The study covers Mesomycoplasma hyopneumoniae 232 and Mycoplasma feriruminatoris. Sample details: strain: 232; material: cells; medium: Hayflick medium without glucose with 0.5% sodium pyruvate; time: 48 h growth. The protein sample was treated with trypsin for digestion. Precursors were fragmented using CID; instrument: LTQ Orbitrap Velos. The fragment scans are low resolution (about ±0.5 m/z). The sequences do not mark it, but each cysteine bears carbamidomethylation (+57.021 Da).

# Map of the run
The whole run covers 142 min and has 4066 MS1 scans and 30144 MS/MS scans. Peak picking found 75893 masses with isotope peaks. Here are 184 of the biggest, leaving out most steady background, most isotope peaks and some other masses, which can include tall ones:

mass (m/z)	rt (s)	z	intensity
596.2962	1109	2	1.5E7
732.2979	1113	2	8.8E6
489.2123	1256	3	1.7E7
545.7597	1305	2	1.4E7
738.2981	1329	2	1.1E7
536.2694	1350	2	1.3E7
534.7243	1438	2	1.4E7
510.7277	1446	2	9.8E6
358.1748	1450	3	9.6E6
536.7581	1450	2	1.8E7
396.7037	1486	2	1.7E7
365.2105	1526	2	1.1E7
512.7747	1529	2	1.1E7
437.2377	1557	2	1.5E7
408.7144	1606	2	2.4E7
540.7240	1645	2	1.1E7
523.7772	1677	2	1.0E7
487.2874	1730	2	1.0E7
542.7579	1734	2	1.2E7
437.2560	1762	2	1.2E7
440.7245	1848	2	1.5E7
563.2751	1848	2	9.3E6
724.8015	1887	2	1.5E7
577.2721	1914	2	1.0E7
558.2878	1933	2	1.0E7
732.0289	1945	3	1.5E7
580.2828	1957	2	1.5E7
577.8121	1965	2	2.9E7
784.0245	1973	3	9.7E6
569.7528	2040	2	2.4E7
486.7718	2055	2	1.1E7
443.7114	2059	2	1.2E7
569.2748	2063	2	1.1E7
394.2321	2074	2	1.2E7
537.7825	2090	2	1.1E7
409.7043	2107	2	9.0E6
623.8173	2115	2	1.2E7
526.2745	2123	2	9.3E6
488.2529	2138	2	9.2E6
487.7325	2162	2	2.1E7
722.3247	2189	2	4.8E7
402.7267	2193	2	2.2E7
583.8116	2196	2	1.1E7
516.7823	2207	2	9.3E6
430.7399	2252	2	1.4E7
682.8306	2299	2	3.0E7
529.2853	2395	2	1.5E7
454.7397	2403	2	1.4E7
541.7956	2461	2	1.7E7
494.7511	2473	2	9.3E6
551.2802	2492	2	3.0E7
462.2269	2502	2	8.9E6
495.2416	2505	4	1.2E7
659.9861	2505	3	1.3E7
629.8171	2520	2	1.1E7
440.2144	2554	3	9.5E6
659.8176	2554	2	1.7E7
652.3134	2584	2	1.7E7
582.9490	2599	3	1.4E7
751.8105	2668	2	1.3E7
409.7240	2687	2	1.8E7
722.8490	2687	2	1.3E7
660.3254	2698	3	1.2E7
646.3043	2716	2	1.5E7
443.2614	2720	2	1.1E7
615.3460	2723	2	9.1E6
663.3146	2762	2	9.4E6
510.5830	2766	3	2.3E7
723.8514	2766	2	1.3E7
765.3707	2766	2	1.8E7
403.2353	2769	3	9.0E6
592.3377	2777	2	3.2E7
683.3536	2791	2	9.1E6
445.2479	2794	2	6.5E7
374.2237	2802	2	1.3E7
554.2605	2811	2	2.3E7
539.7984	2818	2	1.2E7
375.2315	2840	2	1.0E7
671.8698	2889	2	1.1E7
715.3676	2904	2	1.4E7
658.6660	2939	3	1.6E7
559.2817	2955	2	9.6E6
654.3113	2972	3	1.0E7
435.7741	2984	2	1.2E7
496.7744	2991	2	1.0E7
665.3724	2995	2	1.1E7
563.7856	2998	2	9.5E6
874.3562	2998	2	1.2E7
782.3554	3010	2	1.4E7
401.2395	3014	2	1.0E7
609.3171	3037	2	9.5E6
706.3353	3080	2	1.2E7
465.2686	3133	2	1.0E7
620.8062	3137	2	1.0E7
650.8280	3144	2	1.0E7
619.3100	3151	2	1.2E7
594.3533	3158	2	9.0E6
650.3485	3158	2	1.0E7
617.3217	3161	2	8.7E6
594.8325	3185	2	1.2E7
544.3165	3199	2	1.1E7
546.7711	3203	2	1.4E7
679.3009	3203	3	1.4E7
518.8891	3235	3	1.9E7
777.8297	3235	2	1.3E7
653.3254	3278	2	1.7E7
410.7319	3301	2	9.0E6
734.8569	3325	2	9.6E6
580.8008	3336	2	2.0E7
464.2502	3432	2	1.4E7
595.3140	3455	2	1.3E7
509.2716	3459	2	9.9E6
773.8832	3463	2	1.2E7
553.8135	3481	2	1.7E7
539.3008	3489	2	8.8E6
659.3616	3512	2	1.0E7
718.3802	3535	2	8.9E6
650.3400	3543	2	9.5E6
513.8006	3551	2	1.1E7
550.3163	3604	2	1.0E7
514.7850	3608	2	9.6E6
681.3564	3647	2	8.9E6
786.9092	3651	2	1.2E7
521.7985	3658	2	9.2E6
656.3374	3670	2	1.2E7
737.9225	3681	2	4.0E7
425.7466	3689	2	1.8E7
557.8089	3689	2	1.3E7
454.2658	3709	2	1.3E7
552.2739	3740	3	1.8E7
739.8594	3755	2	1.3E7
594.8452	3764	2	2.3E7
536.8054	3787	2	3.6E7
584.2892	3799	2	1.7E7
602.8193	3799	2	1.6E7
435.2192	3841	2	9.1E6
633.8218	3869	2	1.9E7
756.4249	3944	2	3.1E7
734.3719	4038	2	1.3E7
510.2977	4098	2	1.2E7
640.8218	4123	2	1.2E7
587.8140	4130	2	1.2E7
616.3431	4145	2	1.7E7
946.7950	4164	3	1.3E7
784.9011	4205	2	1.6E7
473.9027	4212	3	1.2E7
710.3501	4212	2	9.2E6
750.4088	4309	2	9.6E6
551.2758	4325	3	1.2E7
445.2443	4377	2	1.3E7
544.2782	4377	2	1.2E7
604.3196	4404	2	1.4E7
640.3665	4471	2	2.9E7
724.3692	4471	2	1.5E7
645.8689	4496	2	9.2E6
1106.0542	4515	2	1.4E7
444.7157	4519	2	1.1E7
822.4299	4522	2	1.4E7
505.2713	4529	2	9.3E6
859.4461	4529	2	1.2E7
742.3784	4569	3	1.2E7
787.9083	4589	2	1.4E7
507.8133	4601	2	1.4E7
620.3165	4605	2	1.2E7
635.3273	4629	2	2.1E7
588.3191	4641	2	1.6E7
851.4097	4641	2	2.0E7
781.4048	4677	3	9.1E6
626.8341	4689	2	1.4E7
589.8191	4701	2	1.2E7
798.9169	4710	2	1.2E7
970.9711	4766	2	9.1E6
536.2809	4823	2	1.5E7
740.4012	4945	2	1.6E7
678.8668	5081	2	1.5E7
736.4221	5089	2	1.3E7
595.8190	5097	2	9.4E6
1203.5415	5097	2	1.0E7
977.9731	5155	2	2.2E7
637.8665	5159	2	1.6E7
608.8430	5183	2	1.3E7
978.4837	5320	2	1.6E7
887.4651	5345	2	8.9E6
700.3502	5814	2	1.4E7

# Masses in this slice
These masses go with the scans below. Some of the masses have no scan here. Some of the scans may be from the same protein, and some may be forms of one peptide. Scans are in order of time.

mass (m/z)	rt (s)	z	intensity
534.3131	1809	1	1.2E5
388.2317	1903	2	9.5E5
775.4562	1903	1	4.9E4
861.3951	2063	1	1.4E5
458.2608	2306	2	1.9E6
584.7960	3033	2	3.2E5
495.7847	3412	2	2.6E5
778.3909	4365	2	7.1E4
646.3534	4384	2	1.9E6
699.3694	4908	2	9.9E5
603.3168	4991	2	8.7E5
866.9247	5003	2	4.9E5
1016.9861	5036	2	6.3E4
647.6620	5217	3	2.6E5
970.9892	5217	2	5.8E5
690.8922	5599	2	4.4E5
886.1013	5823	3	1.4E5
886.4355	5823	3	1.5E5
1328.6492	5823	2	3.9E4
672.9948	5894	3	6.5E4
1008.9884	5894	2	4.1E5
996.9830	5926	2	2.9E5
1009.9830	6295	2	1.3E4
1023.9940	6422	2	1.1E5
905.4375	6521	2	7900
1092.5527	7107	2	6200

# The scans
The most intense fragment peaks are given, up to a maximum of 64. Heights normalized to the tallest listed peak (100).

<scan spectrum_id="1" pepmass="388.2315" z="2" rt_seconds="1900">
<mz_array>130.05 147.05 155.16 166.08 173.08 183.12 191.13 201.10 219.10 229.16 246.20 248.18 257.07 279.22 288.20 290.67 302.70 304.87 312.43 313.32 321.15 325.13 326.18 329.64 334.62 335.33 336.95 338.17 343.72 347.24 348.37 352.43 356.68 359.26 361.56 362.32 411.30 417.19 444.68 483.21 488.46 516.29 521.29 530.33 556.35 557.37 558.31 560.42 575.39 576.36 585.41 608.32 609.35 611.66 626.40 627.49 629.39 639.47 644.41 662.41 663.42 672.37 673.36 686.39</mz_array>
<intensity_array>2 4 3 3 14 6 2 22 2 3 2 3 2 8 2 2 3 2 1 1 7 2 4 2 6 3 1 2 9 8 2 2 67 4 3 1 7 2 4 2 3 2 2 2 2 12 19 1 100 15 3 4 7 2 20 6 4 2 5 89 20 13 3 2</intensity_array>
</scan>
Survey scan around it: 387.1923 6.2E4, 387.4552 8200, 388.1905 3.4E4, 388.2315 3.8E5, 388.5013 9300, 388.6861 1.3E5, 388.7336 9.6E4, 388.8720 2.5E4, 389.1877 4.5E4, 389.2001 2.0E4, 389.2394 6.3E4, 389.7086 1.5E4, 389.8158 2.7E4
Call: ISSEIVK
Assignment confidence: near certain
Close rivals: none in contention
From: P60-like lipoprotein (mhp364, Q600U0, Mesomycoplasma hyopneumoniae)
Ion assignments: 147.05 [y1], 173.08 [a2], 183.12 [b2-18], 201.10 [b2], 229.16 [y2-17], 246.20 [y2], 279.22 [y5-18(2+)], 288.20 [b3], 359.26 [y3], 488.46 [y4], 557.37 [y5-18], 558.31 [y5-17], 575.39 [y5], 576.36 [y5+i], 629.39 [b6], 644.41 [y6-18], 662.41 [y6], 663.42 [y6+i]

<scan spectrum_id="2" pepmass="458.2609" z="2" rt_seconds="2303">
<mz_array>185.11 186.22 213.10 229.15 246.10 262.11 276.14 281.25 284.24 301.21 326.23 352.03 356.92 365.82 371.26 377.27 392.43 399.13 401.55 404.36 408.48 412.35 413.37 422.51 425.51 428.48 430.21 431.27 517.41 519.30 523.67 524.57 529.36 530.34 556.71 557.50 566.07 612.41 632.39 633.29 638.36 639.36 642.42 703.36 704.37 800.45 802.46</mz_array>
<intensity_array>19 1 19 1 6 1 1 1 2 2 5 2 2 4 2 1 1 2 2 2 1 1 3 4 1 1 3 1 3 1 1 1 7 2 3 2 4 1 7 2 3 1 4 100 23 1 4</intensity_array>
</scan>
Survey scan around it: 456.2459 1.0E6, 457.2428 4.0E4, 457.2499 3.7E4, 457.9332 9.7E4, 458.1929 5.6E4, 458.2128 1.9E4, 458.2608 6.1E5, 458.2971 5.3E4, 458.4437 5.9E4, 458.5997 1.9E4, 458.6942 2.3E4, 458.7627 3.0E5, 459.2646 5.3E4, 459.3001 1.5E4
Call: LVADLQEK
Assignment confidence: near certain
Close rivals: none in contention
From: P60-like lipoprotein (mhp364, Q600U0, Mesomycoplasma hyopneumoniae)
Ion assignments: 185.11 [a2], 213.10 [b2], 371.26 [a4], 517.41 [y4], 632.39 [y5], 633.29 [y5+i], 703.36 [y6], 704.37 [y6+i], 802.46 [y7]

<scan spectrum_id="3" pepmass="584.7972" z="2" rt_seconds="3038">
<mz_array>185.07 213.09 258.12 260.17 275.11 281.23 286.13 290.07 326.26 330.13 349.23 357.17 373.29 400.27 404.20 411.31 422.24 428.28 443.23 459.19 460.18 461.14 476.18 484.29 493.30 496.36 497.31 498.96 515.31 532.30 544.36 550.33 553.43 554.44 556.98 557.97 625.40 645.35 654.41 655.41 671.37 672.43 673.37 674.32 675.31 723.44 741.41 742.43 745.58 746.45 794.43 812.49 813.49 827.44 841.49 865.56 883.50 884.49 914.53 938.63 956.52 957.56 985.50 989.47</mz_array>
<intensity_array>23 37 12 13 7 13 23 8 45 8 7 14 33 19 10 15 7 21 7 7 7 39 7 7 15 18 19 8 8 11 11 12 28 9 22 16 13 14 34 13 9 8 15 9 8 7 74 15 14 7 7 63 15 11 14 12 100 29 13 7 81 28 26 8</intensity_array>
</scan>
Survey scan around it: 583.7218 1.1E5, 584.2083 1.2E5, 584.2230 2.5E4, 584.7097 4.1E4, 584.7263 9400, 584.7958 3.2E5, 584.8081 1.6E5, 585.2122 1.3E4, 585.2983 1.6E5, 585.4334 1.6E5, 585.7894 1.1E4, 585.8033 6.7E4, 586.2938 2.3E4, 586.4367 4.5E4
Call: DGIAASASFTTK
Assignment confidence: near certain
Close rivals: none in contention
From: P60-like lipoprotein (mhp364, Q600U0, Mesomycoplasma hyopneumoniae)
Ion assignments: 258.12 [a3], 286.13 [b3], 349.23 [y3], 357.17 [b4], 400.27 [a5], 428.28 [b5], 496.36 [y4], 497.31 [b6-18], 498.96 [y10(2+)], 515.31 [b6], 645.35 [a8], 654.41 [y6], 673.37 [b8], 723.44 [y7-18], 741.41 [y7], 742.43 [y7+i], 794.43 [y8-18], 812.49 [y8], 813.49 [y8+i], 883.50 [y9], 884.49 [y9+i]

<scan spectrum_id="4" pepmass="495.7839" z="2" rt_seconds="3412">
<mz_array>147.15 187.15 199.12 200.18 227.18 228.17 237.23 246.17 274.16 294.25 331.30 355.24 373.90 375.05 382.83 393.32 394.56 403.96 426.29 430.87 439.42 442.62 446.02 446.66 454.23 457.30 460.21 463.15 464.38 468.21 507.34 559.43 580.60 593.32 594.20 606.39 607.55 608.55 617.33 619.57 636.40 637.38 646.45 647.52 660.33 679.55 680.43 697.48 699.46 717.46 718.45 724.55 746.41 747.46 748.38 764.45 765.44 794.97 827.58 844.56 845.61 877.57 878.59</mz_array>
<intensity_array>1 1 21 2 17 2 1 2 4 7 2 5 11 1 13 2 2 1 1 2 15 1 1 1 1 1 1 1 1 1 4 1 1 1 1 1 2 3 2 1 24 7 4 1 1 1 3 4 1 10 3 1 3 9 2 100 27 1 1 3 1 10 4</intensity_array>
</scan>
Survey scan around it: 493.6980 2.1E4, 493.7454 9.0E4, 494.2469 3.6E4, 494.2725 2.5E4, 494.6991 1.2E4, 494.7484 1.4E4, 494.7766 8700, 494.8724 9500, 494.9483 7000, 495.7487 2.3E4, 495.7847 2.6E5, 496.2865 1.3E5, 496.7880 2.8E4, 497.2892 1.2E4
Call: ILQENVFK
Assignment confidence: near certain
Close rivals: none in contention
From: P60-like lipoprotein (mhp364, Q600U0, Mesomycoplasma hyopneumoniae)
Ion assignments: 199.12 [a2], 227.18 [b2], 294.25 [y2], 355.24 [b3], 373.90 [y6-18(2+)], 382.83 [y6(2+)], 393.32 [y3], 439.42 [y7(2+)], 507.34 [y4], 636.40 [y5], 637.38 [y5+i], 680.43 [b6-17], 697.48 [b6], 746.41 [y6-18], 747.46 [y6-17], 748.38 [y6-17+i], 764.45 [y6], 765.44 [y6+i], 844.56 [b7], 845.61 [b7+i], 877.57 [y7], 878.59 [y7+i]

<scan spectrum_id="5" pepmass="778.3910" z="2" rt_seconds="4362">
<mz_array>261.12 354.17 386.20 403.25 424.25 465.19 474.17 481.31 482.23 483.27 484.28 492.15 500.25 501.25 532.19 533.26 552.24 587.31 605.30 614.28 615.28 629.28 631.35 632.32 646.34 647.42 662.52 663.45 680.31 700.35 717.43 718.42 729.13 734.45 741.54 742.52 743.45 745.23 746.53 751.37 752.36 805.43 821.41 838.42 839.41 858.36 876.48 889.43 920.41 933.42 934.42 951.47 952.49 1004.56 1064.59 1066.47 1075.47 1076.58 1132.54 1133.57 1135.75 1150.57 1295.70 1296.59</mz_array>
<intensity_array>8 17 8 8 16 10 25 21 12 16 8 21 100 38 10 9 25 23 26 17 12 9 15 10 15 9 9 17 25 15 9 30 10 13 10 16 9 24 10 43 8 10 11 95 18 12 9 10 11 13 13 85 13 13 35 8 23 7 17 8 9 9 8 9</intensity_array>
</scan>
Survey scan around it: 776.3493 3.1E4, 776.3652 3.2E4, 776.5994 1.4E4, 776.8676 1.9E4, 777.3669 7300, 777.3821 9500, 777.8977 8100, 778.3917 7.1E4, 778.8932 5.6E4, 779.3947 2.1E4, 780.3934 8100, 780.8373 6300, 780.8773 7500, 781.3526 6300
Call: SADFAILSAQAGYNK
Assignment confidence: near certain
Close rivals: none in contention
From: P60-like lipoprotein (mhp364, Q600U0, Mesomycoplasma hyopneumoniae)
Ion assignments: 261.12 [y2], 403.25 [b4-18], 424.25 [y3], 474.17 [b5-18], 481.31 [y4], 492.15 [b5], 552.24 [y5], 587.31 [b6-18], 605.30 [b6], 680.31 [y6], 700.35 [b7-18], 718.42 [b7], 751.37 [y7], 752.36 [y7+i], 805.43 [b8], 821.41 [y8-17], 838.42 [y8], 839.41 [y8+i], 858.36 [b9-18], 876.48 [b9], 951.47 [y9], 952.49 [y9+i], 1004.56 [b10], 1064.59 [y10], 1075.47 [b11], 1076.58 [b11+i], 1132.54 [b12], 1133.57 [b12+i], 1135.75 [y11], 1295.70 [b13]

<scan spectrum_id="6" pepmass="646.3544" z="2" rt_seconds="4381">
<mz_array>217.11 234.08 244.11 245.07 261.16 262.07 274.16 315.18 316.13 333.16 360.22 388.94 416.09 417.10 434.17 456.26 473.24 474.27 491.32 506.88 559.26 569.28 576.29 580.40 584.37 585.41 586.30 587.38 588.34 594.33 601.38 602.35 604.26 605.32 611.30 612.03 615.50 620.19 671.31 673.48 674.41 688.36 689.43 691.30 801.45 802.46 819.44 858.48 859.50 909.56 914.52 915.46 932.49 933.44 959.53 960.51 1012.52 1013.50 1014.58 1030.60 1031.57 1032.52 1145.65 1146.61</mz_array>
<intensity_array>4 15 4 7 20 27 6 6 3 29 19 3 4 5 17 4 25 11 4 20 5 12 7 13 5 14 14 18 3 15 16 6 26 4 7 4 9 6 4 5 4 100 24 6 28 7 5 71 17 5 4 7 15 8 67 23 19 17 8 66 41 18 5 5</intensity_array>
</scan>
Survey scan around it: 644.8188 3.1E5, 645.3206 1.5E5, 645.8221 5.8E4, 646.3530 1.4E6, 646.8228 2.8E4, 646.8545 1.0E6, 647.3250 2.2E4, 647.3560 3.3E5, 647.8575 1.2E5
Call: NFATGISQIVNK
Assignment confidence: near certain
Close rivals: none in contention
From: P60-like lipoprotein (mhp364, Q600U0, Mesomycoplasma hyopneumoniae)
Ion assignments: 234.08 [a2], 245.07 [b2-17], 261.16 [y2], 262.07 [b2], 315.18 [b3-18], 333.16 [b3], 360.22 [y3], 416.09 [b4-18], 417.10 [b4-17], 434.17 [b4], 456.26 [y4-17], 473.24 [y4 or b5-18], 491.32 [b5], 506.88 [y10-18(2+)], 576.29 [a6], 580.40 [y11-18(2+)], 584.37 [y5-17], 586.30 [b6-18], 601.38 [y5], 602.35 [y5+i], 604.26 [b6], 605.32 [b6+i], 671.31 [y6-17], 688.36 [y6], 689.43 [y6+i], 691.30 [b7], 801.45 [y7], 819.44 [b8], 858.48 [y8], 859.50 [y8+i], 914.52 [b9-18], 915.46 [b9-17], 932.49 [b9], 933.44 [b9+i], 959.53 [y9], 960.51 [y9+i], 1012.52 [y10-18], 1030.60 [y10], 1145.65 [b11]

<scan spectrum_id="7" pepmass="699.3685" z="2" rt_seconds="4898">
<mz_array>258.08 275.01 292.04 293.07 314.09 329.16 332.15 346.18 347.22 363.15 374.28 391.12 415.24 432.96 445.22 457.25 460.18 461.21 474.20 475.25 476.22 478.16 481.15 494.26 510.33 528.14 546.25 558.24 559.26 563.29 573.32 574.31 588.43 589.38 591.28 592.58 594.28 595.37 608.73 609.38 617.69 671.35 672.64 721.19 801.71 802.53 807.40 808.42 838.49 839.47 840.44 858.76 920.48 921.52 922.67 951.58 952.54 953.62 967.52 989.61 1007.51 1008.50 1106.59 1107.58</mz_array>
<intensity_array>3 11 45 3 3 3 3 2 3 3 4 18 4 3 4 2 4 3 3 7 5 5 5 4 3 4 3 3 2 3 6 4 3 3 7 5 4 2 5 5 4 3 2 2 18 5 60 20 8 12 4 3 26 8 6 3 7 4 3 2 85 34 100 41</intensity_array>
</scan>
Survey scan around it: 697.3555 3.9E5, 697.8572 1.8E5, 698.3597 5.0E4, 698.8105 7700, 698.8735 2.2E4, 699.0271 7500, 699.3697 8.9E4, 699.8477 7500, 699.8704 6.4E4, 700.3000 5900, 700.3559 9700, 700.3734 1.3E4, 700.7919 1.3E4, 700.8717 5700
Call: YQVSLDPTFSLK
Assignment confidence: near certain
Close rivals: none in contention
From: P60-like lipoprotein (mhp364, Q600U0, Mesomycoplasma hyopneumoniae)
Ion assignments: 275.01 [b2-17], 292.04 [b2], 329.16 [y3-18], 347.22 [y3], 363.15 [a3], 374.28 [b3-17], 391.12 [b3], 460.18 [b4-18], 478.16 [b4], 494.26 [y4], 563.29 [a5], 573.32 [b5-18], 591.28 [b5], 807.40 [y7], 808.42 [y7+i], 920.48 [y8], 921.52 [y8+i], 1007.51 [y9], 1008.50 [y9+i], 1106.59 [y10], 1107.58 [y10+i]

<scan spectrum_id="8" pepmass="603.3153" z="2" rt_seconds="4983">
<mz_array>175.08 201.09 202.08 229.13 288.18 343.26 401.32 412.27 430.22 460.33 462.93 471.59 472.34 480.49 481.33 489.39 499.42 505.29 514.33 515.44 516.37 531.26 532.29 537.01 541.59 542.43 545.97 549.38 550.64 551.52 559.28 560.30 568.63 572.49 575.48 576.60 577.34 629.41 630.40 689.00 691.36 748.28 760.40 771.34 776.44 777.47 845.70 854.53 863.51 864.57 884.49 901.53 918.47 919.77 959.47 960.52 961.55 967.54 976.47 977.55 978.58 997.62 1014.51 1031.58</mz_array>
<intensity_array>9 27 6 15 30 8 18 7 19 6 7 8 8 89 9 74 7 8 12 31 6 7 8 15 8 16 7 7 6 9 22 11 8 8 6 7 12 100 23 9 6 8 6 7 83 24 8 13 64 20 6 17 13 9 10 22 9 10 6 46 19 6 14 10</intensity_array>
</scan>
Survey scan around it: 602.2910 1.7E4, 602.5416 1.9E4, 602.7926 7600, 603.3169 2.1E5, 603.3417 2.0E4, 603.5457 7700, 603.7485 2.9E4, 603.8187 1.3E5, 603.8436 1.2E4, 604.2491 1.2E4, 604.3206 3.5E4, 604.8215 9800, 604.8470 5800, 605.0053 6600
Call: DLNSFNNLLR
Assignment confidence: near certain
Close rivals: none in contention
From: P60-like lipoprotein (mhp364, Q600U0, Mesomycoplasma hyopneumoniae)
Ion assignments: 175.08 [y1], 201.09 [a2], 229.13 [b2], 288.18 [y2], 343.26 [b3], 401.32 [y3], 412.27 [b4-18], 430.22 [b4], 480.49 [y8-18(2+)], 489.39 [y8(2+)], 515.44 [y4], 516.37 [y4+i], 545.97 [y9(2+)], 549.38 [a5], 559.28 [b5-18], 577.34 [b5], 629.41 [y5], 630.40 [y5+i], 691.36 [b6], 776.44 [y6], 777.47 [y6+i], 863.51 [y7], 864.57 [y7+i], 901.53 [b8-17], 918.47 [b8], 960.52 [y8-17], 961.55 [y8-17+i], 977.55 [y8], 978.58 [y8+i], 1014.51 [b9-17], 1031.58 [b9]

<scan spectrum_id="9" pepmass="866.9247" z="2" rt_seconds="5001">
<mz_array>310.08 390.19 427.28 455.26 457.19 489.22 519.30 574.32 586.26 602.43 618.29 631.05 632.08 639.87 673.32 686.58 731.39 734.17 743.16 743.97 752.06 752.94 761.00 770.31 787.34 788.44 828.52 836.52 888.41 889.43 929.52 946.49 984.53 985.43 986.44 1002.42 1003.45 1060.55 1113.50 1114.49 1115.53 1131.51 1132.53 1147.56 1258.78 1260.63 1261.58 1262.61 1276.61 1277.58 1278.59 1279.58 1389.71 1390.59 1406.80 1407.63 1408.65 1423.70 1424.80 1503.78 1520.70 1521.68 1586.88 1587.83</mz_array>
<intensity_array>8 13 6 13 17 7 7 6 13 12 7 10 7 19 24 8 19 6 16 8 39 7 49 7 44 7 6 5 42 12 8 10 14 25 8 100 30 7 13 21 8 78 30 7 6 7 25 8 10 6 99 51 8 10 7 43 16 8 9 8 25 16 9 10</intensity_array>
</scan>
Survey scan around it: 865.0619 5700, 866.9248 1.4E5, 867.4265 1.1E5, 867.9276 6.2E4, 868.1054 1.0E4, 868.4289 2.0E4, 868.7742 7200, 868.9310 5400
Call: LVLEFENTNSEFYK
Assignment confidence: near certain
Close rivals: none in contention
From: P60-like lipoprotein (mhp364, Q600U0, Mesomycoplasma hyopneumoniae)
Ion assignments: 310.08 [y2], 427.28 [a4], 455.26 [b4], 457.19 [y3], 574.32 [a5], 586.26 [y4], 602.43 [b5], 639.87 [y10(2+)], 673.32 [y5], 731.39 [b6], 752.06 [y12-18(2+)], 761.00 [y12(2+)], 770.31 [y6-17], 787.34 [y6], 788.44 [y6+i], 828.52 [b7-17], 888.41 [y7], 889.43 [y7+i], 929.52 [b8-17], 946.49 [b8], 984.53 [y8-18], 985.43 [y8-17], 986.44 [y8-17+i], 1002.42 [y8], 1003.45 [y8+i], 1060.55 [b9], 1113.50 [y9-18], 1114.49 [y9-17], 1115.53 [y9-17+i], 1131.51 [y9], 1132.53 [y9+i], 1147.56 [b10], 1260.63 [y10-18], 1261.58 [y10-17], 1262.61 [y10-17+i], 1276.61 [b11], 1277.58 [b11+i], 1278.59 [y10], 1279.58 [y10+i], 1390.59 [y11-17], 1407.63 [y11], 1408.65 [y11+i], 1423.70 [b12], 1424.80 [b12+i], 1503.78 [y12-17], 1520.70 [y12], 1521.68 [y12+i], 1586.88 [b13], 1587.83 [b13+i]

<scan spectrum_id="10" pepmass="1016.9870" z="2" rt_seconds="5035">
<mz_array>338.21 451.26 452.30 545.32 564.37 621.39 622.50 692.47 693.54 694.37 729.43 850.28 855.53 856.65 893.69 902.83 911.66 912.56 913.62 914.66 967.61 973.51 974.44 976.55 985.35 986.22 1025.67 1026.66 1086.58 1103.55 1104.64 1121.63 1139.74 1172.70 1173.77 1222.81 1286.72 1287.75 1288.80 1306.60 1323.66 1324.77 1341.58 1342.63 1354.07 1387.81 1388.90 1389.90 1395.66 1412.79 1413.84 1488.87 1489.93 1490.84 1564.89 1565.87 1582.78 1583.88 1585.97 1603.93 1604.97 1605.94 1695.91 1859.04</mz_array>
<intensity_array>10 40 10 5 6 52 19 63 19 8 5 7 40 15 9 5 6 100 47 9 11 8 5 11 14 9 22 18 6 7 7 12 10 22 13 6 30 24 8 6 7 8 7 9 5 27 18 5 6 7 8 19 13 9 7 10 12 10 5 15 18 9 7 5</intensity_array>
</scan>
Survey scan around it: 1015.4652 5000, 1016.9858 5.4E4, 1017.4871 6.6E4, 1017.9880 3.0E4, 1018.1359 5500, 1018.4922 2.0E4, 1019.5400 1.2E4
Call: NDSLDTTNM[Oxidation]LGYAGILYR
Assignment confidence: near certain
Close rivals: none in contention
From: P60-like lipoprotein (mhp364, Q600U0, Mesomycoplasma hyopneumoniae)
Ion assignments: 338.21 [y2], 451.26 [y3], 452.30 [y3+i], 545.32 [b5], 564.37 [y4], 621.39 [y5], 622.50 [y5+i], 692.47 [y6], 693.54 [y6+i], 729.43 [b7-18], 855.53 [y7], 856.65 [y7+i], 893.69 [y16-18(2+)], 912.56 [y8], 913.62 [y8+i], 1025.67 [y9], 1103.55 [b10-18], 1121.63 [b10], 1172.70 [y10], 1173.77 [y10+i], 1286.72 [y11], 1287.75 [y11+i], 1323.66 [b12-18], 1341.58 [b12], 1387.81 [y12], 1388.90 [y12+i], 1395.66 [b13-17], 1412.79 [b13], 1488.87 [y13], 1489.93 [y13+i], 1564.89 [b15-18], 1582.78 [b15], 1583.88 [b15+i], 1585.97 [y14-18], 1603.93 [y14], 1604.97 [y14+i], 1695.91 [b16], 1859.04 [b17]

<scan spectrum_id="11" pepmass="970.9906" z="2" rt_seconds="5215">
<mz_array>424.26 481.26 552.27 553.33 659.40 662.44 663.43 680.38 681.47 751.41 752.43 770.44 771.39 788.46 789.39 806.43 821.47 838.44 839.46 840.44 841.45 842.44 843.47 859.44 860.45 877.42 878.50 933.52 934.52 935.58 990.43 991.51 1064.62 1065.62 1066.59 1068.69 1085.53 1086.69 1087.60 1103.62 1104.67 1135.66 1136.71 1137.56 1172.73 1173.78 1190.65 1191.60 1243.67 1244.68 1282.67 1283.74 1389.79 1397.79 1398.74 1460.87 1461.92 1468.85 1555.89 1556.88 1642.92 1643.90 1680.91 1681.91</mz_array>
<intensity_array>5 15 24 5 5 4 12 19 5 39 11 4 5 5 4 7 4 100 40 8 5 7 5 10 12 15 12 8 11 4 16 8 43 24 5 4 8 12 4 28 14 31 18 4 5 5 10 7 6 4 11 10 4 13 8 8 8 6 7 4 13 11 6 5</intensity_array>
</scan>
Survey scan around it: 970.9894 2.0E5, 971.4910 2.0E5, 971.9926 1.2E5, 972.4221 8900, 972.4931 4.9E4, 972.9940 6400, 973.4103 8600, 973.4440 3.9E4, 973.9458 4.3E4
Relative to scan 5, the neutral mass is about 385.20 Da heavier. The peaks in common include that scan's y3, y4, y5, y6, y7, y8, y10 and y11. Moved by the same mass: that scan's b5 to 877.42 (b9 here), b6 to 990.43 (b10 here), b7 to 1103.62 (b11 here), b8 to 1190.65 (b12 here), b10 to 1389.79 (b14 here).
Call: NALSSADFAILSAQAGYNK
Assignment confidence: near certain
Close rivals: none in contention
From: P60-like lipoprotein (mhp364, Q600U0, Mesomycoplasma hyopneumoniae)
Ion assignments: 424.26 [y3], 481.26 [y4], 552.27 [y5], 553.33 [y5+i], 659.40 [b7], 662.44 [y6-18], 663.43 [y6-17], 680.38 [y6], 681.47 [y6+i], 751.41 [y7], 752.43 [y7+i], 788.46 [b8-18], 806.43 [b8], 821.47 [y8-17], 838.44 [y8], 839.46 [y8+i], 859.44 [b9-18], 860.45 [b9-17], 877.42 [b9], 933.52 [y9-18], 934.52 [y9-17], 935.58 [y9-17+i], 990.43 [b10], 991.51 [b10+i], 1064.62 [y10], 1065.62 [y10+i], 1085.53 [b11-18], 1103.62 [b11], 1104.67 [b11+i], 1135.66 [y11], 1136.71 [y11+i], 1172.73 [b12-18], 1190.65 [b12], 1191.60 [b12+i], 1243.67 [b13-18], 1282.67 [y12], 1283.74 [y12+i], 1389.79 [b14], 1397.79 [y13], 1398.74 [y13+i], 1460.87 [b15], 1461.92 [b15+i], 1468.85 [y14], 1555.89 [y15], 1556.88 [y15+i], 1642.92 [y16], 1643.90 [y16+i], 1680.91 [b17], 1681.91 [b17+i]

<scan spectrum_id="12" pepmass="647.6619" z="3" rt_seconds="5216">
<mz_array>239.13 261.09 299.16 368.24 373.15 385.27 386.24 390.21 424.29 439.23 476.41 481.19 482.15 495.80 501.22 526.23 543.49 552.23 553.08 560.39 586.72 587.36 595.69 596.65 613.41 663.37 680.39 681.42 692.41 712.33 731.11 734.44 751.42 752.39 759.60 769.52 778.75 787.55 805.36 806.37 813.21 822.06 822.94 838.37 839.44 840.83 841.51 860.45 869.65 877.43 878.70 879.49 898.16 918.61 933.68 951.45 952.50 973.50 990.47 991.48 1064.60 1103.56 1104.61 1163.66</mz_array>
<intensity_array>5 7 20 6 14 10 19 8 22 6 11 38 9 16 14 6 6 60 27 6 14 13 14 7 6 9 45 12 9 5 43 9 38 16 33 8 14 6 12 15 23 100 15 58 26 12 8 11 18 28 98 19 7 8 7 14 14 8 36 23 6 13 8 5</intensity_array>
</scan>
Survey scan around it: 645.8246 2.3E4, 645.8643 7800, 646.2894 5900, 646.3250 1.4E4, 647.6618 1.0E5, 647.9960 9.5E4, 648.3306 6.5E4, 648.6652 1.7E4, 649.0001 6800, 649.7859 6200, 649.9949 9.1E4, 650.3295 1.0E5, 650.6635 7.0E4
The same neutral mass as scan 11, in a different charge state and at about the same time. The peaks in common include scan 11's b11, y3, y4, y5, y6, y7, y8 and y10.
Call: NALSSADFAILSAQAGYNK
Assignment confidence: near certain
Close rivals: none in contention
From: P60-like lipoprotein (mhp364, Q600U0, Mesomycoplasma hyopneumoniae)
Ion assignments: 261.09 [y2], 299.16 [b3], 368.24 [b4-18], 386.24 [b4], 424.29 [y3], 439.23 [b9(2+)], 476.41 [y9(2+)], 481.19 [y4], 482.15 [y4+i], 495.80 [b10(2+)], 526.23 [b6-18], 543.49 [b11-18(2+)], 552.23 [y5], 553.08 [y5+i], 595.69 [b12(2+)], 663.37 [y6-17], 680.39 [y6], 681.42 [y6+i], 731.11 [b15(2+)], 751.42 [y7], 752.39 [y7+i], 759.60 [b16(2+)], 769.52 [y15-18(2+)], 778.75 [y15(2+)], 806.37 [b8], 822.06 [y16(2+)], 838.37 [y8], 839.44 [y8+i], 840.83 [b17(2+)], 869.65 [y17-18(2+)], 877.43 [b9], 878.70 [y17(2+)], 898.16 [b18(2+)], 951.45 [y9], 973.50 [b10-17], 990.47 [b10], 991.48 [b10+i], 1064.60 [y10], 1103.56 [b11], 1104.61 [b11+i]

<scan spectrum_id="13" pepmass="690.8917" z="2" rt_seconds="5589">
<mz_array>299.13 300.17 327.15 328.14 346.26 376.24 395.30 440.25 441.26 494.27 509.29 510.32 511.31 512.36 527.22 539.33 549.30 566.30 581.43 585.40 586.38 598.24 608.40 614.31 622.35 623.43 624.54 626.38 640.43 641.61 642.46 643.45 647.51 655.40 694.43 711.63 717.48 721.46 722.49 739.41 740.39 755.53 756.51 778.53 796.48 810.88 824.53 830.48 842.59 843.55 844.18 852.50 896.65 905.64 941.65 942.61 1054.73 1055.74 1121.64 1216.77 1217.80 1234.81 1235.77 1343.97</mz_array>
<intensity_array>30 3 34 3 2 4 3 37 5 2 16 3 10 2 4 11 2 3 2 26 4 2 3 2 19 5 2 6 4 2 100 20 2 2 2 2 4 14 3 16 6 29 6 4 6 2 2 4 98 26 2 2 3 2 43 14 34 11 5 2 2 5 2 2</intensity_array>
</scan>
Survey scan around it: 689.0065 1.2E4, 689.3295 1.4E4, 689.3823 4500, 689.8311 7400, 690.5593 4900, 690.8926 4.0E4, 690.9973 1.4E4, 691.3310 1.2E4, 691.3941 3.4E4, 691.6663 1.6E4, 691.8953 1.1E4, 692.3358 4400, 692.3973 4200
Call: YYLVSLGPDLIK
Assignment confidence: near certain
Close rivals: none in contention
From: P60-like lipoprotein (mhp364, Q600U0, Mesomycoplasma hyopneumoniae)
Ion assignments: 299.13 [a2], 327.15 [b2], 440.25 [b3], 441.26 [b3+i], 511.31 [a4], 539.33 [b4], 585.40 [y5], 586.38 [y5+i], 608.40 [b5-18], 626.38 [b5], 642.46 [y6], 643.45 [y6+i], 721.46 [b6-18], 722.49 [b6-18+i], 739.41 [b6], 740.39 [b6+i], 755.53 [y7], 756.51 [y7+i], 778.53 [b7-18], 796.48 [b7], 824.53 [y8-18], 842.59 [y8], 843.55 [y8+i], 941.65 [y9], 942.61 [y9+i], 1054.73 [y10], 1055.74 [y10+i], 1121.64 [b10], 1216.77 [b11-18], 1234.81 [b11], 1235.77 [b11+i]

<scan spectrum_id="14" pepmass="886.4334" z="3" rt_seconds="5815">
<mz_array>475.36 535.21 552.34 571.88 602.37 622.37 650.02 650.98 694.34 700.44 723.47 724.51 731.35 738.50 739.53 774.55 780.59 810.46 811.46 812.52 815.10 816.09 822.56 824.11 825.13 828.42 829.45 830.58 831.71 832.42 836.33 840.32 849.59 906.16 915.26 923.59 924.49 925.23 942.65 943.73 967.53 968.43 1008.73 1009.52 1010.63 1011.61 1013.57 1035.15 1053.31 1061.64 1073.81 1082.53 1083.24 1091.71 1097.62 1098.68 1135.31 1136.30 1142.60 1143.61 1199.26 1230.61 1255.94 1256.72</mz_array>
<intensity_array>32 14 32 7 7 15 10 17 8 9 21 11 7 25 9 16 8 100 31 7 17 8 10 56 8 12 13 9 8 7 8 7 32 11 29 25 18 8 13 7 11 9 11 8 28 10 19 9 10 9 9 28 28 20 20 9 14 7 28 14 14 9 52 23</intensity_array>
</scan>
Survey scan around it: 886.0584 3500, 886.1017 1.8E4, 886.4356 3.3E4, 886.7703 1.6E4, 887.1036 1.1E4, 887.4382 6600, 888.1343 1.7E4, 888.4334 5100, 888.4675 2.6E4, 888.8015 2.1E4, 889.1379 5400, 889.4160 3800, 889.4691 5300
Call: NPVQIWQFESSDQSSISTFSQLK as its M+1 isotope
Assignment confidence: very likely
Close rivals: NPVQIWQFESSDQ[Deamidated]SSISTFSQLK [long shot]
The 1 Da shift has two readings: isotope or deamidation.
From: P60-like lipoprotein (mhp364, Q600U0, Mesomycoplasma hyopneumoniae)
Ion assignments, assuming the first: 475.36 [y4], 552.34 [b5], 571.88 [b9(2+)], 622.37 [y5], 650.02 [b11-18(2+)], 723.47 [y6], 724.51 [y6+i], 738.50 [b6], 739.53 [b6+i], 780.59 [b13(2+)], 810.46 [y7], 811.46 [y7+i], 815.10 [b14-18(2+)], 822.56 [y15(2+)], 824.11 [b14(2+)], 923.59 [y8], 924.49 [y8+i], 967.53 [b17(2+)], 1010.63 [y9], 1011.61 [y9+i], 1013.57 [b8], 1053.31 [y18(2+)], 1082.53 [b19-18(2+)], 1091.71 [b19(2+)], 1097.62 [y10], 1098.68 [y10+i], 1135.31 [b20(2+)], 1142.60 [b9], 1143.61 [b9+i], 1199.26 [b21(2+)], 1255.94 [b22(2+)]

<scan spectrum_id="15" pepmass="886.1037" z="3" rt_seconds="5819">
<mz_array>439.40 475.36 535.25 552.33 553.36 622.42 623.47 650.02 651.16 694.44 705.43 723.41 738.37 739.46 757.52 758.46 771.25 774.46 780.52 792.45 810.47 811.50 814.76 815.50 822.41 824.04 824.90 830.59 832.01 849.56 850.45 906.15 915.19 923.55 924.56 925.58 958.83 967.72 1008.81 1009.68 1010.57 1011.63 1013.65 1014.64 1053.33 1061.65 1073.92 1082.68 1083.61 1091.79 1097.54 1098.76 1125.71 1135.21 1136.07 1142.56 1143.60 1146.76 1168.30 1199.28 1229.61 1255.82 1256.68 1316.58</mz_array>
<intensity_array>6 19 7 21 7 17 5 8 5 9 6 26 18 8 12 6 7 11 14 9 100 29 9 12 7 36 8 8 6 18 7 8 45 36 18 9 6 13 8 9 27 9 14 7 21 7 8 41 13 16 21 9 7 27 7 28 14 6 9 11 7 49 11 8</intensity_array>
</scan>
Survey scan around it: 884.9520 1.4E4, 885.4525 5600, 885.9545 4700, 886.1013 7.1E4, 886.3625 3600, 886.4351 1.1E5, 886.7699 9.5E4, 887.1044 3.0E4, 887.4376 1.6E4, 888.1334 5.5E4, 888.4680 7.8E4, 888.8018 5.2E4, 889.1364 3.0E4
Call: NPVQIWQFESSDQSSISTFSQLK
Assignment confidence: near certain
Close rivals: none in contention
From: P60-like lipoprotein (mhp364, Q600U0, Mesomycoplasma hyopneumoniae)
Ion assignments: 475.36 [y4], 535.25 [b5-17], 552.33 [b5], 553.36 [b5+i], 622.42 [y5], 623.47 [y5+i], 650.02 [b11-18(2+)], 723.41 [y6], 738.37 [b6], 739.46 [b6+i], 780.52 [b13(2+)], 792.45 [y7-18], 810.47 [y7], 811.50 [y7+i], 822.41 [y15(2+)], 824.04 [b14(2+)], 915.19 [b16-18(2+)], 923.55 [y8], 924.56 [y8+i], 967.72 [b17(2+)], 1010.57 [y9], 1011.63 [y9+i], 1013.65 [b8], 1014.64 [b8+i], 1053.33 [y18(2+)], 1082.68 [b19-18(2+)], 1091.79 [b19(2+)], 1097.54 [y10], 1135.21 [b20(2+)], 1142.56 [b9], 1143.60 [b9+i], 1199.28 [b21(2+)], 1229.61 [b10], 1255.82 [b22(2+)], 1316.58 [b11]

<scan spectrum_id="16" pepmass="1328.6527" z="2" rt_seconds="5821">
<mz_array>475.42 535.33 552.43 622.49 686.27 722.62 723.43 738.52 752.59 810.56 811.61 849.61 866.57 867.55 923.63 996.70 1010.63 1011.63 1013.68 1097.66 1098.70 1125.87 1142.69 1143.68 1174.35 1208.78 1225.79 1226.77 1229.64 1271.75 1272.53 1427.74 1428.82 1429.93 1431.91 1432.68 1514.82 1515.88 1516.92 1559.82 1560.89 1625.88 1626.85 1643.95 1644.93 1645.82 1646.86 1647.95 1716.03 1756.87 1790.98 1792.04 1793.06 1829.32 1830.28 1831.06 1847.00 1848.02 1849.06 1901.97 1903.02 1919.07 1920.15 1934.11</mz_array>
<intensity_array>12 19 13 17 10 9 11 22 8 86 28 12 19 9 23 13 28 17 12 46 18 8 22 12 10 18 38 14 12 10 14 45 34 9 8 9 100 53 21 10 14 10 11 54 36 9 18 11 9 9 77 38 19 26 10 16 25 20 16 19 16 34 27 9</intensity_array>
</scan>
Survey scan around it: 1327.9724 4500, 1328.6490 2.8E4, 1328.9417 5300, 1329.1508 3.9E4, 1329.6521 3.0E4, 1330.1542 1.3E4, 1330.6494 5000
The same neutral mass as scan 15, at another charge and at about the same time. Shared peaks include that scan's b10, y4, y5, y6, y7, y8, y9 and y10.
Call: NPVQIWQFESSDQSSISTFSQLK
Assignment confidence: near certain
Close rivals: none in contention
From: P60-like lipoprotein (mhp364, Q600U0, Mesomycoplasma hyopneumoniae)
Ion assignments: 475.42 [y4], 535.33 [b5-17], 552.43 [b5], 622.49 [y5], 723.43 [y6], 738.52 [b6], 810.56 [y7], 811.61 [y7+i], 849.61 [b7-17], 866.57 [b7], 867.55 [b7+i], 923.63 [y8], 996.70 [b8-17], 1010.63 [y9], 1011.63 [y9+i], 1013.68 [b8], 1097.66 [y10], 1098.70 [y10+i], 1142.69 [b9], 1143.68 [b9+i], 1208.78 [y11-17], 1225.79 [y11], 1226.77 [y11+i], 1229.64 [b10], 1271.75 [y22(2+)], 1427.74 [y13], 1428.82 [y13+i], 1431.91 [b12], 1514.82 [y14], 1515.88 [y14+i], 1559.82 [b13], 1625.88 [y15-18], 1643.95 [y15], 1644.93 [y15+i], 1646.86 [b14], 1647.95 [b14+i], 1790.98 [y16], 1792.04 [y16+i], 1847.00 [b16], 1848.02 [b16+i], 1901.97 [y17-17], 1903.02 [y17-17+i], 1919.07 [y17], 1920.15 [y17+i], 1934.11 [b17]

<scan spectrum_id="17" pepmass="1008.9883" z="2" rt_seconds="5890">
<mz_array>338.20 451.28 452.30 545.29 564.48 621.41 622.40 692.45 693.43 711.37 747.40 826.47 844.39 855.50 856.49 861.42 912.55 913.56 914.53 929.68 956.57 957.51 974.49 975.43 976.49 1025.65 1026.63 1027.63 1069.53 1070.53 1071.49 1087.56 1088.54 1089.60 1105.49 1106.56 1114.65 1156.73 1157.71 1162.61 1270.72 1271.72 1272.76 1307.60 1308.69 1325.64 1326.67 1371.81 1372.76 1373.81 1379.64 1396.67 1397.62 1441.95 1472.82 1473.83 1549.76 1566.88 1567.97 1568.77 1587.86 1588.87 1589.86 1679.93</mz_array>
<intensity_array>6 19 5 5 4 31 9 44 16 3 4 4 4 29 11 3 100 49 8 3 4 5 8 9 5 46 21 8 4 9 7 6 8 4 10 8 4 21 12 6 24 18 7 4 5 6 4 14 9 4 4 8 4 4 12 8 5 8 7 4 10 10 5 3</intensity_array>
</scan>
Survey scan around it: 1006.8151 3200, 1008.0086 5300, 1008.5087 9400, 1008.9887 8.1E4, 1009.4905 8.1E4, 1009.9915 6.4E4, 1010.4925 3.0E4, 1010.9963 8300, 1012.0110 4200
Against scan 10, this peptide measures about 16.00 Da lighter. The peaks in common include that scan's y2, y3, y4, y5, y6, y7, y8 and y9. Moved by the same mass: that scan's b10 to 1105.49, b12 to 1325.64, b13 to 1396.67, b15 to 1566.88, b16 to 1679.93.
Call: NDSLDTTNMLGYAGILYR
Assignment confidence: near certain
Close rivals: none in contention
From: P60-like lipoprotein (mhp364, Q600U0, Mesomycoplasma hyopneumoniae)
Ion assignments: 338.20 [y2], 451.28 [y3], 452.30 [y3+i], 545.29 [b5], 564.48 [y4], 621.41 [y5], 622.40 [y5+i], 692.45 [y6], 693.43 [y6+i], 747.40 [b7], 844.39 [b8-17], 855.50 [y7], 856.49 [y7+i], 861.42 [b8], 912.55 [y8], 913.56 [y8+i], 974.49 [b9-18], 975.43 [b9-17], 976.49 [b9-17+i], 1025.65 [y9], 1026.63 [y9+i], 1087.56 [b10-18], 1088.54 [b10-17], 1089.60 [b10-17+i], 1105.49 [b10], 1106.56 [b10+i], 1156.73 [y10], 1157.71 [y10+i], 1162.61 [b11], 1270.72 [y11], 1271.72 [y11+i], 1307.60 [b12-18], 1308.69 [b12-17], 1325.64 [b12], 1326.67 [b12+i], 1371.81 [y12], 1372.76 [y12+i], 1379.64 [b13-17], 1396.67 [b13], 1397.62 [b13+i], 1472.82 [y13], 1473.83 [y13+i], 1549.76 [b15-17], 1566.88 [b15], 1567.97 [b15+i], 1587.86 [y14], 1588.87 [y14+i], 1679.93 [b16]

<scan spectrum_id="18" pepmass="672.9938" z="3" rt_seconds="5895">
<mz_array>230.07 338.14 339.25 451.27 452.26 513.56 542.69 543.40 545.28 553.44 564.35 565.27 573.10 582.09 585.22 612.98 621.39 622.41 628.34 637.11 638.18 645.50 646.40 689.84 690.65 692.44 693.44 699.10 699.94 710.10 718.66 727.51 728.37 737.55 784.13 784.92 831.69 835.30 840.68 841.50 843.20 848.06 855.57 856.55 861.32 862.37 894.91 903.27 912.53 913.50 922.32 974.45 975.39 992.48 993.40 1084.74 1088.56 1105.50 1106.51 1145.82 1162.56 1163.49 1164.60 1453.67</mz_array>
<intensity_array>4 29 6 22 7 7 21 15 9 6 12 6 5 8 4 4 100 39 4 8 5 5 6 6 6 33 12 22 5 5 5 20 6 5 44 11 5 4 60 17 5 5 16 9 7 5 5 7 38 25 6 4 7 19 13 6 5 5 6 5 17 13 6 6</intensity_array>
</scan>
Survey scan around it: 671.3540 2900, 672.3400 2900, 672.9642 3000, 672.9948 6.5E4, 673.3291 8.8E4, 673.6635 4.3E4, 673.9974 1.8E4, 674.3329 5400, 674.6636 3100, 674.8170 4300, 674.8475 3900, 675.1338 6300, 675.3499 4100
Same neutral mass as scan 17, at another charge and at about the same time. Shared peaks include scan 17's b11, y2, y3, y4, y5, y6, y7 and y8.
Call: NDSLDTTNMLGYAGILYR
Assignment confidence: near certain
Close rivals: none in contention
From: P60-like lipoprotein (mhp364, Q600U0, Mesomycoplasma hyopneumoniae)
Ion assignments: 230.07 [b2], 338.14 [y2], 451.27 [y3], 452.26 [y3+i], 513.56 [y9(2+)], 545.28 [b5], 553.44 [b10(2+)], 564.35 [y4], 621.39 [y5], 622.41 [y5+i], 628.34 [b6-18], 646.40 [b6], 689.84 [b13-18(2+)], 692.44 [y6], 693.44 [y6+i], 699.10 [b13(2+)], 727.51 [b14(2+)], 784.13 [b15(2+)], 840.68 [b16(2+)], 855.57 [y7], 856.55 [y7+i], 861.32 [b8], 912.53 [y8], 913.50 [y8+i], 974.45 [b9-18], 975.39 [b9-17], 992.48 [b9], 993.40 [b9+i], 1105.50 [b10], 1162.56 [b11], 1163.49 [b11+i], 1453.67 [b14]

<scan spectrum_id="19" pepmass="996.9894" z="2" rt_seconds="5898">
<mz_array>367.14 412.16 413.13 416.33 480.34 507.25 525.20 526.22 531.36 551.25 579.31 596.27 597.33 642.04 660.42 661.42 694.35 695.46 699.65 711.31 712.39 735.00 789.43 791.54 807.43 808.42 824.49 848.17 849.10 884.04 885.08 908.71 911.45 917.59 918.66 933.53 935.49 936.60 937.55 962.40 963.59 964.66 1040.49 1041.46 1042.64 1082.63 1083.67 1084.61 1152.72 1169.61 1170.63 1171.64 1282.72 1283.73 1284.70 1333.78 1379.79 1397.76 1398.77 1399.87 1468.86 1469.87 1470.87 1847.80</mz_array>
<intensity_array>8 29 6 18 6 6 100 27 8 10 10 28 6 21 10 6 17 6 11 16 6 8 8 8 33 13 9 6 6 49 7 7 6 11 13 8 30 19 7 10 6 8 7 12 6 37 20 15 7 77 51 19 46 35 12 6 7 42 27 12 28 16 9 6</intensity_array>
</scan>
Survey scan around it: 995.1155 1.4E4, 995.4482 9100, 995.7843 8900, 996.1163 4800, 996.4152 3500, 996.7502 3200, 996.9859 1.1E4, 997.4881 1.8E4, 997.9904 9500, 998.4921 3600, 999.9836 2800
Call: [Gln->pyro-Glu]-QDANLADLSFQFEDLRK
Assignment confidence: near certain
Close rivals: none in contention
From: P60-like lipoprotein (mhp364, Q600U0, Mesomycoplasma hyopneumoniae)
Ion assignments: 412.16 [b4], 413.13 [b4+i], 416.33 [y3], 507.25 [b5-18], 525.20 [b5], 526.22 [b5+i], 531.36 [y4], 579.31 [b6-17], 596.27 [b6], 597.33 [b6+i], 642.04 [y10(2+)], 660.42 [y5], 694.35 [b7-17], 695.46 [b7-17+i], 699.65 [y11(2+)], 711.31 [b7], 712.39 [b7+i], 735.00 [y12(2+)], 789.43 [y6-18], 791.54 [y13(2+)], 807.43 [y6], 808.42 [y6+i], 824.49 [b8], 884.04 [y15(2+)], 911.45 [b9], 917.59 [y7-18], 935.49 [y7], 936.60 [y7+i], 1040.49 [b10-18], 1041.46 [b10-17], 1042.64 [b10-17+i], 1082.63 [y8], 1083.67 [y8+i], 1152.72 [y9-17], 1169.61 [y9], 1170.63 [y9+i], 1282.72 [y10], 1283.73 [y10+i], 1333.78 [b12], 1379.79 [y11-18], 1397.76 [y11], 1398.77 [y11+i], 1468.86 [y12], 1469.87 [y12+i]

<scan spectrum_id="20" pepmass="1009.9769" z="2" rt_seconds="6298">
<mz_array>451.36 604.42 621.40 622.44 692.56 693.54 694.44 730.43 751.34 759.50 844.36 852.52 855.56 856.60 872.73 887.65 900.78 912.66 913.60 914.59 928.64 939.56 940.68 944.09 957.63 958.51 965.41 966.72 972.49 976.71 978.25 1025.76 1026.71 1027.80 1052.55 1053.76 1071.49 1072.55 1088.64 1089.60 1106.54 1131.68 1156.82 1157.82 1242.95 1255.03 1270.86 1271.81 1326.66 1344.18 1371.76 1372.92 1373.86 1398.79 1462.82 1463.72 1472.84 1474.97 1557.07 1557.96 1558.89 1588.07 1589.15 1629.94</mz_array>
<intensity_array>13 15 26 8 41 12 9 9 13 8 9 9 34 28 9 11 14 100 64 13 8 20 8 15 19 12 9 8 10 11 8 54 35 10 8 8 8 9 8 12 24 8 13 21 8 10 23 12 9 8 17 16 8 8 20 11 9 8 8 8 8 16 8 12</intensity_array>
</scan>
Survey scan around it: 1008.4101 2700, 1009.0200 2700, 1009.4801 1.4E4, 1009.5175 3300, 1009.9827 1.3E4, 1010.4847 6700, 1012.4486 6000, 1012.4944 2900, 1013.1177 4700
Call: N[Deamidated]DSLDTTNMLGYAGILYR as its M+1 isotope
Assignment confidence: very likely
Close rivals: NDSLDTTN[Deamidated]MLGYAGILYR as its M+1 isotope [long shot]
From: P60-like lipoprotein (mhp364, Q600U0, Mesomycoplasma hyopneumoniae)
Ion assignments, assuming the first: 451.36 [y3], 604.42 [y5-17], 621.40 [y5], 622.44 [y5+i], 692.56 [y6], 693.54 [y6+i], 730.43 [b7-18], 844.36 [b8-18], 855.56 [y7], 912.66 [y8], 913.60 [y8+i], 1025.76 [y9], 1026.71 [y9+i], 1088.64 [b10-18], 1089.60 [b10-17], 1106.54 [b10], 1156.82 [y10], 1270.86 [y11], 1271.81 [y11+i], 1326.66 [b12], 1371.76 [y12], 1372.92 [y12+i], 1472.84 [y13], 1588.07 [y14], 1589.15 [y14+i]

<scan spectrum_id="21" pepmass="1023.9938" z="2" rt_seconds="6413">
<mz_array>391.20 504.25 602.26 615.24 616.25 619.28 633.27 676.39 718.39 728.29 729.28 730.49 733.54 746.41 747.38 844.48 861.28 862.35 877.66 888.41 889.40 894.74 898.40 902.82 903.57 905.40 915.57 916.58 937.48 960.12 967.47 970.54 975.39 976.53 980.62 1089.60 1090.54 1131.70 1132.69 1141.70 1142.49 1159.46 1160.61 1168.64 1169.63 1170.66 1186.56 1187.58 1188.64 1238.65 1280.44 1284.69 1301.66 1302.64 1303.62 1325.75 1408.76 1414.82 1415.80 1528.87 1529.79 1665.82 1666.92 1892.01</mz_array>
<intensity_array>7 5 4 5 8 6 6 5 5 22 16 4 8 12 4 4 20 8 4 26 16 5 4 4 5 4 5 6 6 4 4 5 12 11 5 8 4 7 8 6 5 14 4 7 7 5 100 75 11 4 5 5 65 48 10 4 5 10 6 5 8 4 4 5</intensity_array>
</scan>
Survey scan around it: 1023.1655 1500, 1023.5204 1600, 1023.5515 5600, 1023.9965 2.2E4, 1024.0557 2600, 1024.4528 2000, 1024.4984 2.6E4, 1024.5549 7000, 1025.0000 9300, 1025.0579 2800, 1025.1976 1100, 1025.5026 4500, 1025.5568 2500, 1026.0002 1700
Call: EIFENIDPNSPDFFLIH
Assignment confidence: near certain
Close rivals: none in contention
From: P60-like lipoprotein (mhp364, Q600U0, Mesomycoplasma hyopneumoniae)
Ion assignments: 615.24 [b5-18], 616.25 [b5-17], 633.27 [b5], 676.39 [y5], 718.39 [a6], 728.29 [b6-18], 746.41 [b6], 747.38 [b6+i], 844.48 [b7-17], 861.28 [b7], 862.35 [b7+i], 888.41 [y7], 889.40 [y7+i], 902.82 [y15(2+)], 975.39 [y8], 1089.60 [y9], 1090.54 [y9+i], 1159.46 [b10], 1160.61 [b10+i], 1168.64 [y10-18], 1169.63 [y10-17], 1170.66 [y10-17+i], 1186.56 [y10], 1187.58 [y10+i], 1238.65 [b11-18], 1284.69 [y11-17], 1301.66 [y11], 1302.64 [y11+i], 1414.82 [y12], 1415.80 [y12+i], 1528.87 [y13], 1665.82 [b14], 1666.92 [b14+i], 1892.01 [b16]

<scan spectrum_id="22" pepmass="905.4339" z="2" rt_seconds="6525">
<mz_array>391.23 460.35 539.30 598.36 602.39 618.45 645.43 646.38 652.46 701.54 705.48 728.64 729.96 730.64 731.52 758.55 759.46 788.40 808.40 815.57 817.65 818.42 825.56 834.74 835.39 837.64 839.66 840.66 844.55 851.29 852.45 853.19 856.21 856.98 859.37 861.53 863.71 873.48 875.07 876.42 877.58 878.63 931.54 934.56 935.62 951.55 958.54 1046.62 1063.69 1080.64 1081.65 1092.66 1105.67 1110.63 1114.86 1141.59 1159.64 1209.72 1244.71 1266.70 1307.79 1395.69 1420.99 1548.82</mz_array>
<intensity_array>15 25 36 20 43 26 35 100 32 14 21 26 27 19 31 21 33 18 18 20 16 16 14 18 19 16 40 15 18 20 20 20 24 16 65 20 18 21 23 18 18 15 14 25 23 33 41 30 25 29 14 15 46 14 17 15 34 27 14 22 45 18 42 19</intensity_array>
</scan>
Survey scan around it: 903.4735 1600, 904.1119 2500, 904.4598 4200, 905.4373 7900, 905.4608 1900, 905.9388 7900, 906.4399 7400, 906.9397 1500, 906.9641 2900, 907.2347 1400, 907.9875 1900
Call: NYIENAFVENILQEN
Assignment confidence: near certain
Close rivals: none in contention
From: P60-like lipoprotein (mhp364, Q600U0, Mesomycoplasma hyopneumoniae)
Ion assignments: 391.23 [b3], 598.36 [y5-18], 705.48 [b6], 730.64 [y6], 835.39 [b7-17], 852.45 [b7], 859.37 [y7], 934.56 [b8-17], 951.55 [b8], 958.54 [y8], 1063.69 [b9-17], 1080.64 [b9], 1081.65 [b9+i], 1105.67 [y9], 1307.79 [b11], 1420.99 [b12], 1548.82 [b13]

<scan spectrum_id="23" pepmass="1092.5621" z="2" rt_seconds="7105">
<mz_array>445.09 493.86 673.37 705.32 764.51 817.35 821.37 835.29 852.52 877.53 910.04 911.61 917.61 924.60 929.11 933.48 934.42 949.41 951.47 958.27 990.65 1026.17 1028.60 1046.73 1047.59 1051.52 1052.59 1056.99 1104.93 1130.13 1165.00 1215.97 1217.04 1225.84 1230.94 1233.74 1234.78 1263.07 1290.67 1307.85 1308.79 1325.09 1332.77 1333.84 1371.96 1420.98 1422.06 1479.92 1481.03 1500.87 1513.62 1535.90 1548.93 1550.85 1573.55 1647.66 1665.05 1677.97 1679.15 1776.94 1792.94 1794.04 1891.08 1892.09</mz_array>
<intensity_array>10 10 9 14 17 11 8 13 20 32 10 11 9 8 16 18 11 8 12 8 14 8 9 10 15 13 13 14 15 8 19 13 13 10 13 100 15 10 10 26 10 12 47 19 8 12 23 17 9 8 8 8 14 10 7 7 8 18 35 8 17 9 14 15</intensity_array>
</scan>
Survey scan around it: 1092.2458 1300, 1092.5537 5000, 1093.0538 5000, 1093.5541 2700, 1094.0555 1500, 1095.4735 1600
Relative to scan 22, this peptide measures about 374.26 Da heavier. The peaks in common include that scan's b6, b7, b8, b11, b12 and b13. Shifted by that mass: that scan's y7 to 1233.74 (y10 here), y8 to 1332.77 (y11 here), y9 to 1479.92 (y12 here).
Call: NYIENAFVENILQENVFK
Assignment confidence: very likely
Close rivals: none in contention
From: P60-like lipoprotein (mhp364, Q600U0, Mesomycoplasma hyopneumoniae)
Ion assignments: 705.32 [b6], 764.51 [y6], 852.52 [b7], 877.53 [y7], 933.48 [b8-18], 934.42 [b8-18+i], 951.47 [b8], 990.65 [y8], 1052.59 [a9], 1233.74 [y10], 1234.78 [y10+i], 1290.67 [b11-17], 1307.85 [b11], 1308.79 [b11+i], 1332.77 [y11], 1333.84 [y11+i], 1420.98 [b12], 1479.92 [y12], 1481.03 [y12+i], 1548.93 [b13], 1550.85 [y13], 1665.05 [y14], 1677.97 [b14], 1794.04 [y15], 1891.08 [b16], 1892.09 [b16+i]

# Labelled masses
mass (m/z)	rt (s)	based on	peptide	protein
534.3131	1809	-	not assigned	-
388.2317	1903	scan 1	ISSEIVK	mhp364
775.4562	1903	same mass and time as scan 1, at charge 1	ISSEIVK	mhp364
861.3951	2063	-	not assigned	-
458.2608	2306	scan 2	LVADLQEK	mhp364
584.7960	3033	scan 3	DGIAASASFTTK	mhp364
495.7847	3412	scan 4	ILQENVFK	mhp364
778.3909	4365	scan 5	SADFAILSAQAGYNK	mhp364
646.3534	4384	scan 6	NFATGISQIVNK	mhp364
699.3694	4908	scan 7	YQVSLDPTFSLK	mhp364
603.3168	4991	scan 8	DLNSFNNLLR	mhp364
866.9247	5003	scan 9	LVLEFENTNSEFYK	mhp364
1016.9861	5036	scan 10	NDSLDTTNM[Oxidation]LGYAGILYR	mhp364
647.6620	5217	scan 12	NALSSADFAILSAQAGYNK	mhp364
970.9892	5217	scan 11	NALSSADFAILSAQAGYNK	mhp364
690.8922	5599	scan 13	YYLVSLGPDLIK	mhp364
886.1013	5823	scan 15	NPVQIWQFESSDQSSISTFSQLK	mhp364
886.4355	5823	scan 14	NPVQIWQFESSDQSSISTFSQLK as its M+1 isotope	mhp364
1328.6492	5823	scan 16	NPVQIWQFESSDQSSISTFSQLK	mhp364
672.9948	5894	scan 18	NDSLDTTNMLGYAGILYR	mhp364
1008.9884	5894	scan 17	NDSLDTTNMLGYAGILYR	mhp364
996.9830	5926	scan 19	[Gln->pyro-Glu]-QDANLADLSFQFEDLRK	mhp364
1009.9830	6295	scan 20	N[Deamidated]DSLDTTNMLGYAGILYR as its M+1 isotope	mhp364
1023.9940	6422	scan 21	EIFENIDPNSPDFFLIH	mhp364
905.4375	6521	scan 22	NYIENAFVENILQEN	mhp364
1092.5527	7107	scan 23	NYIENAFVENILQENVFK	mhp364

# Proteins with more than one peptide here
- Scans 1, 2, 3, 4, 5, 6, 7, 8, 9, 10, 11, 12, 13, 14, 15, 16, 17, 18, 19, 20, 21, 22 and 23: 17 peptides of P60-like lipoprotein (mhp364, Q600U0, Mesomycoplasma hyopneumoniae). These scans cover residues 46-70, 76-89, 101-139, 152-163, 169-180, 187-215, 221-243, 246-255 and 276-310 of its 532 residues.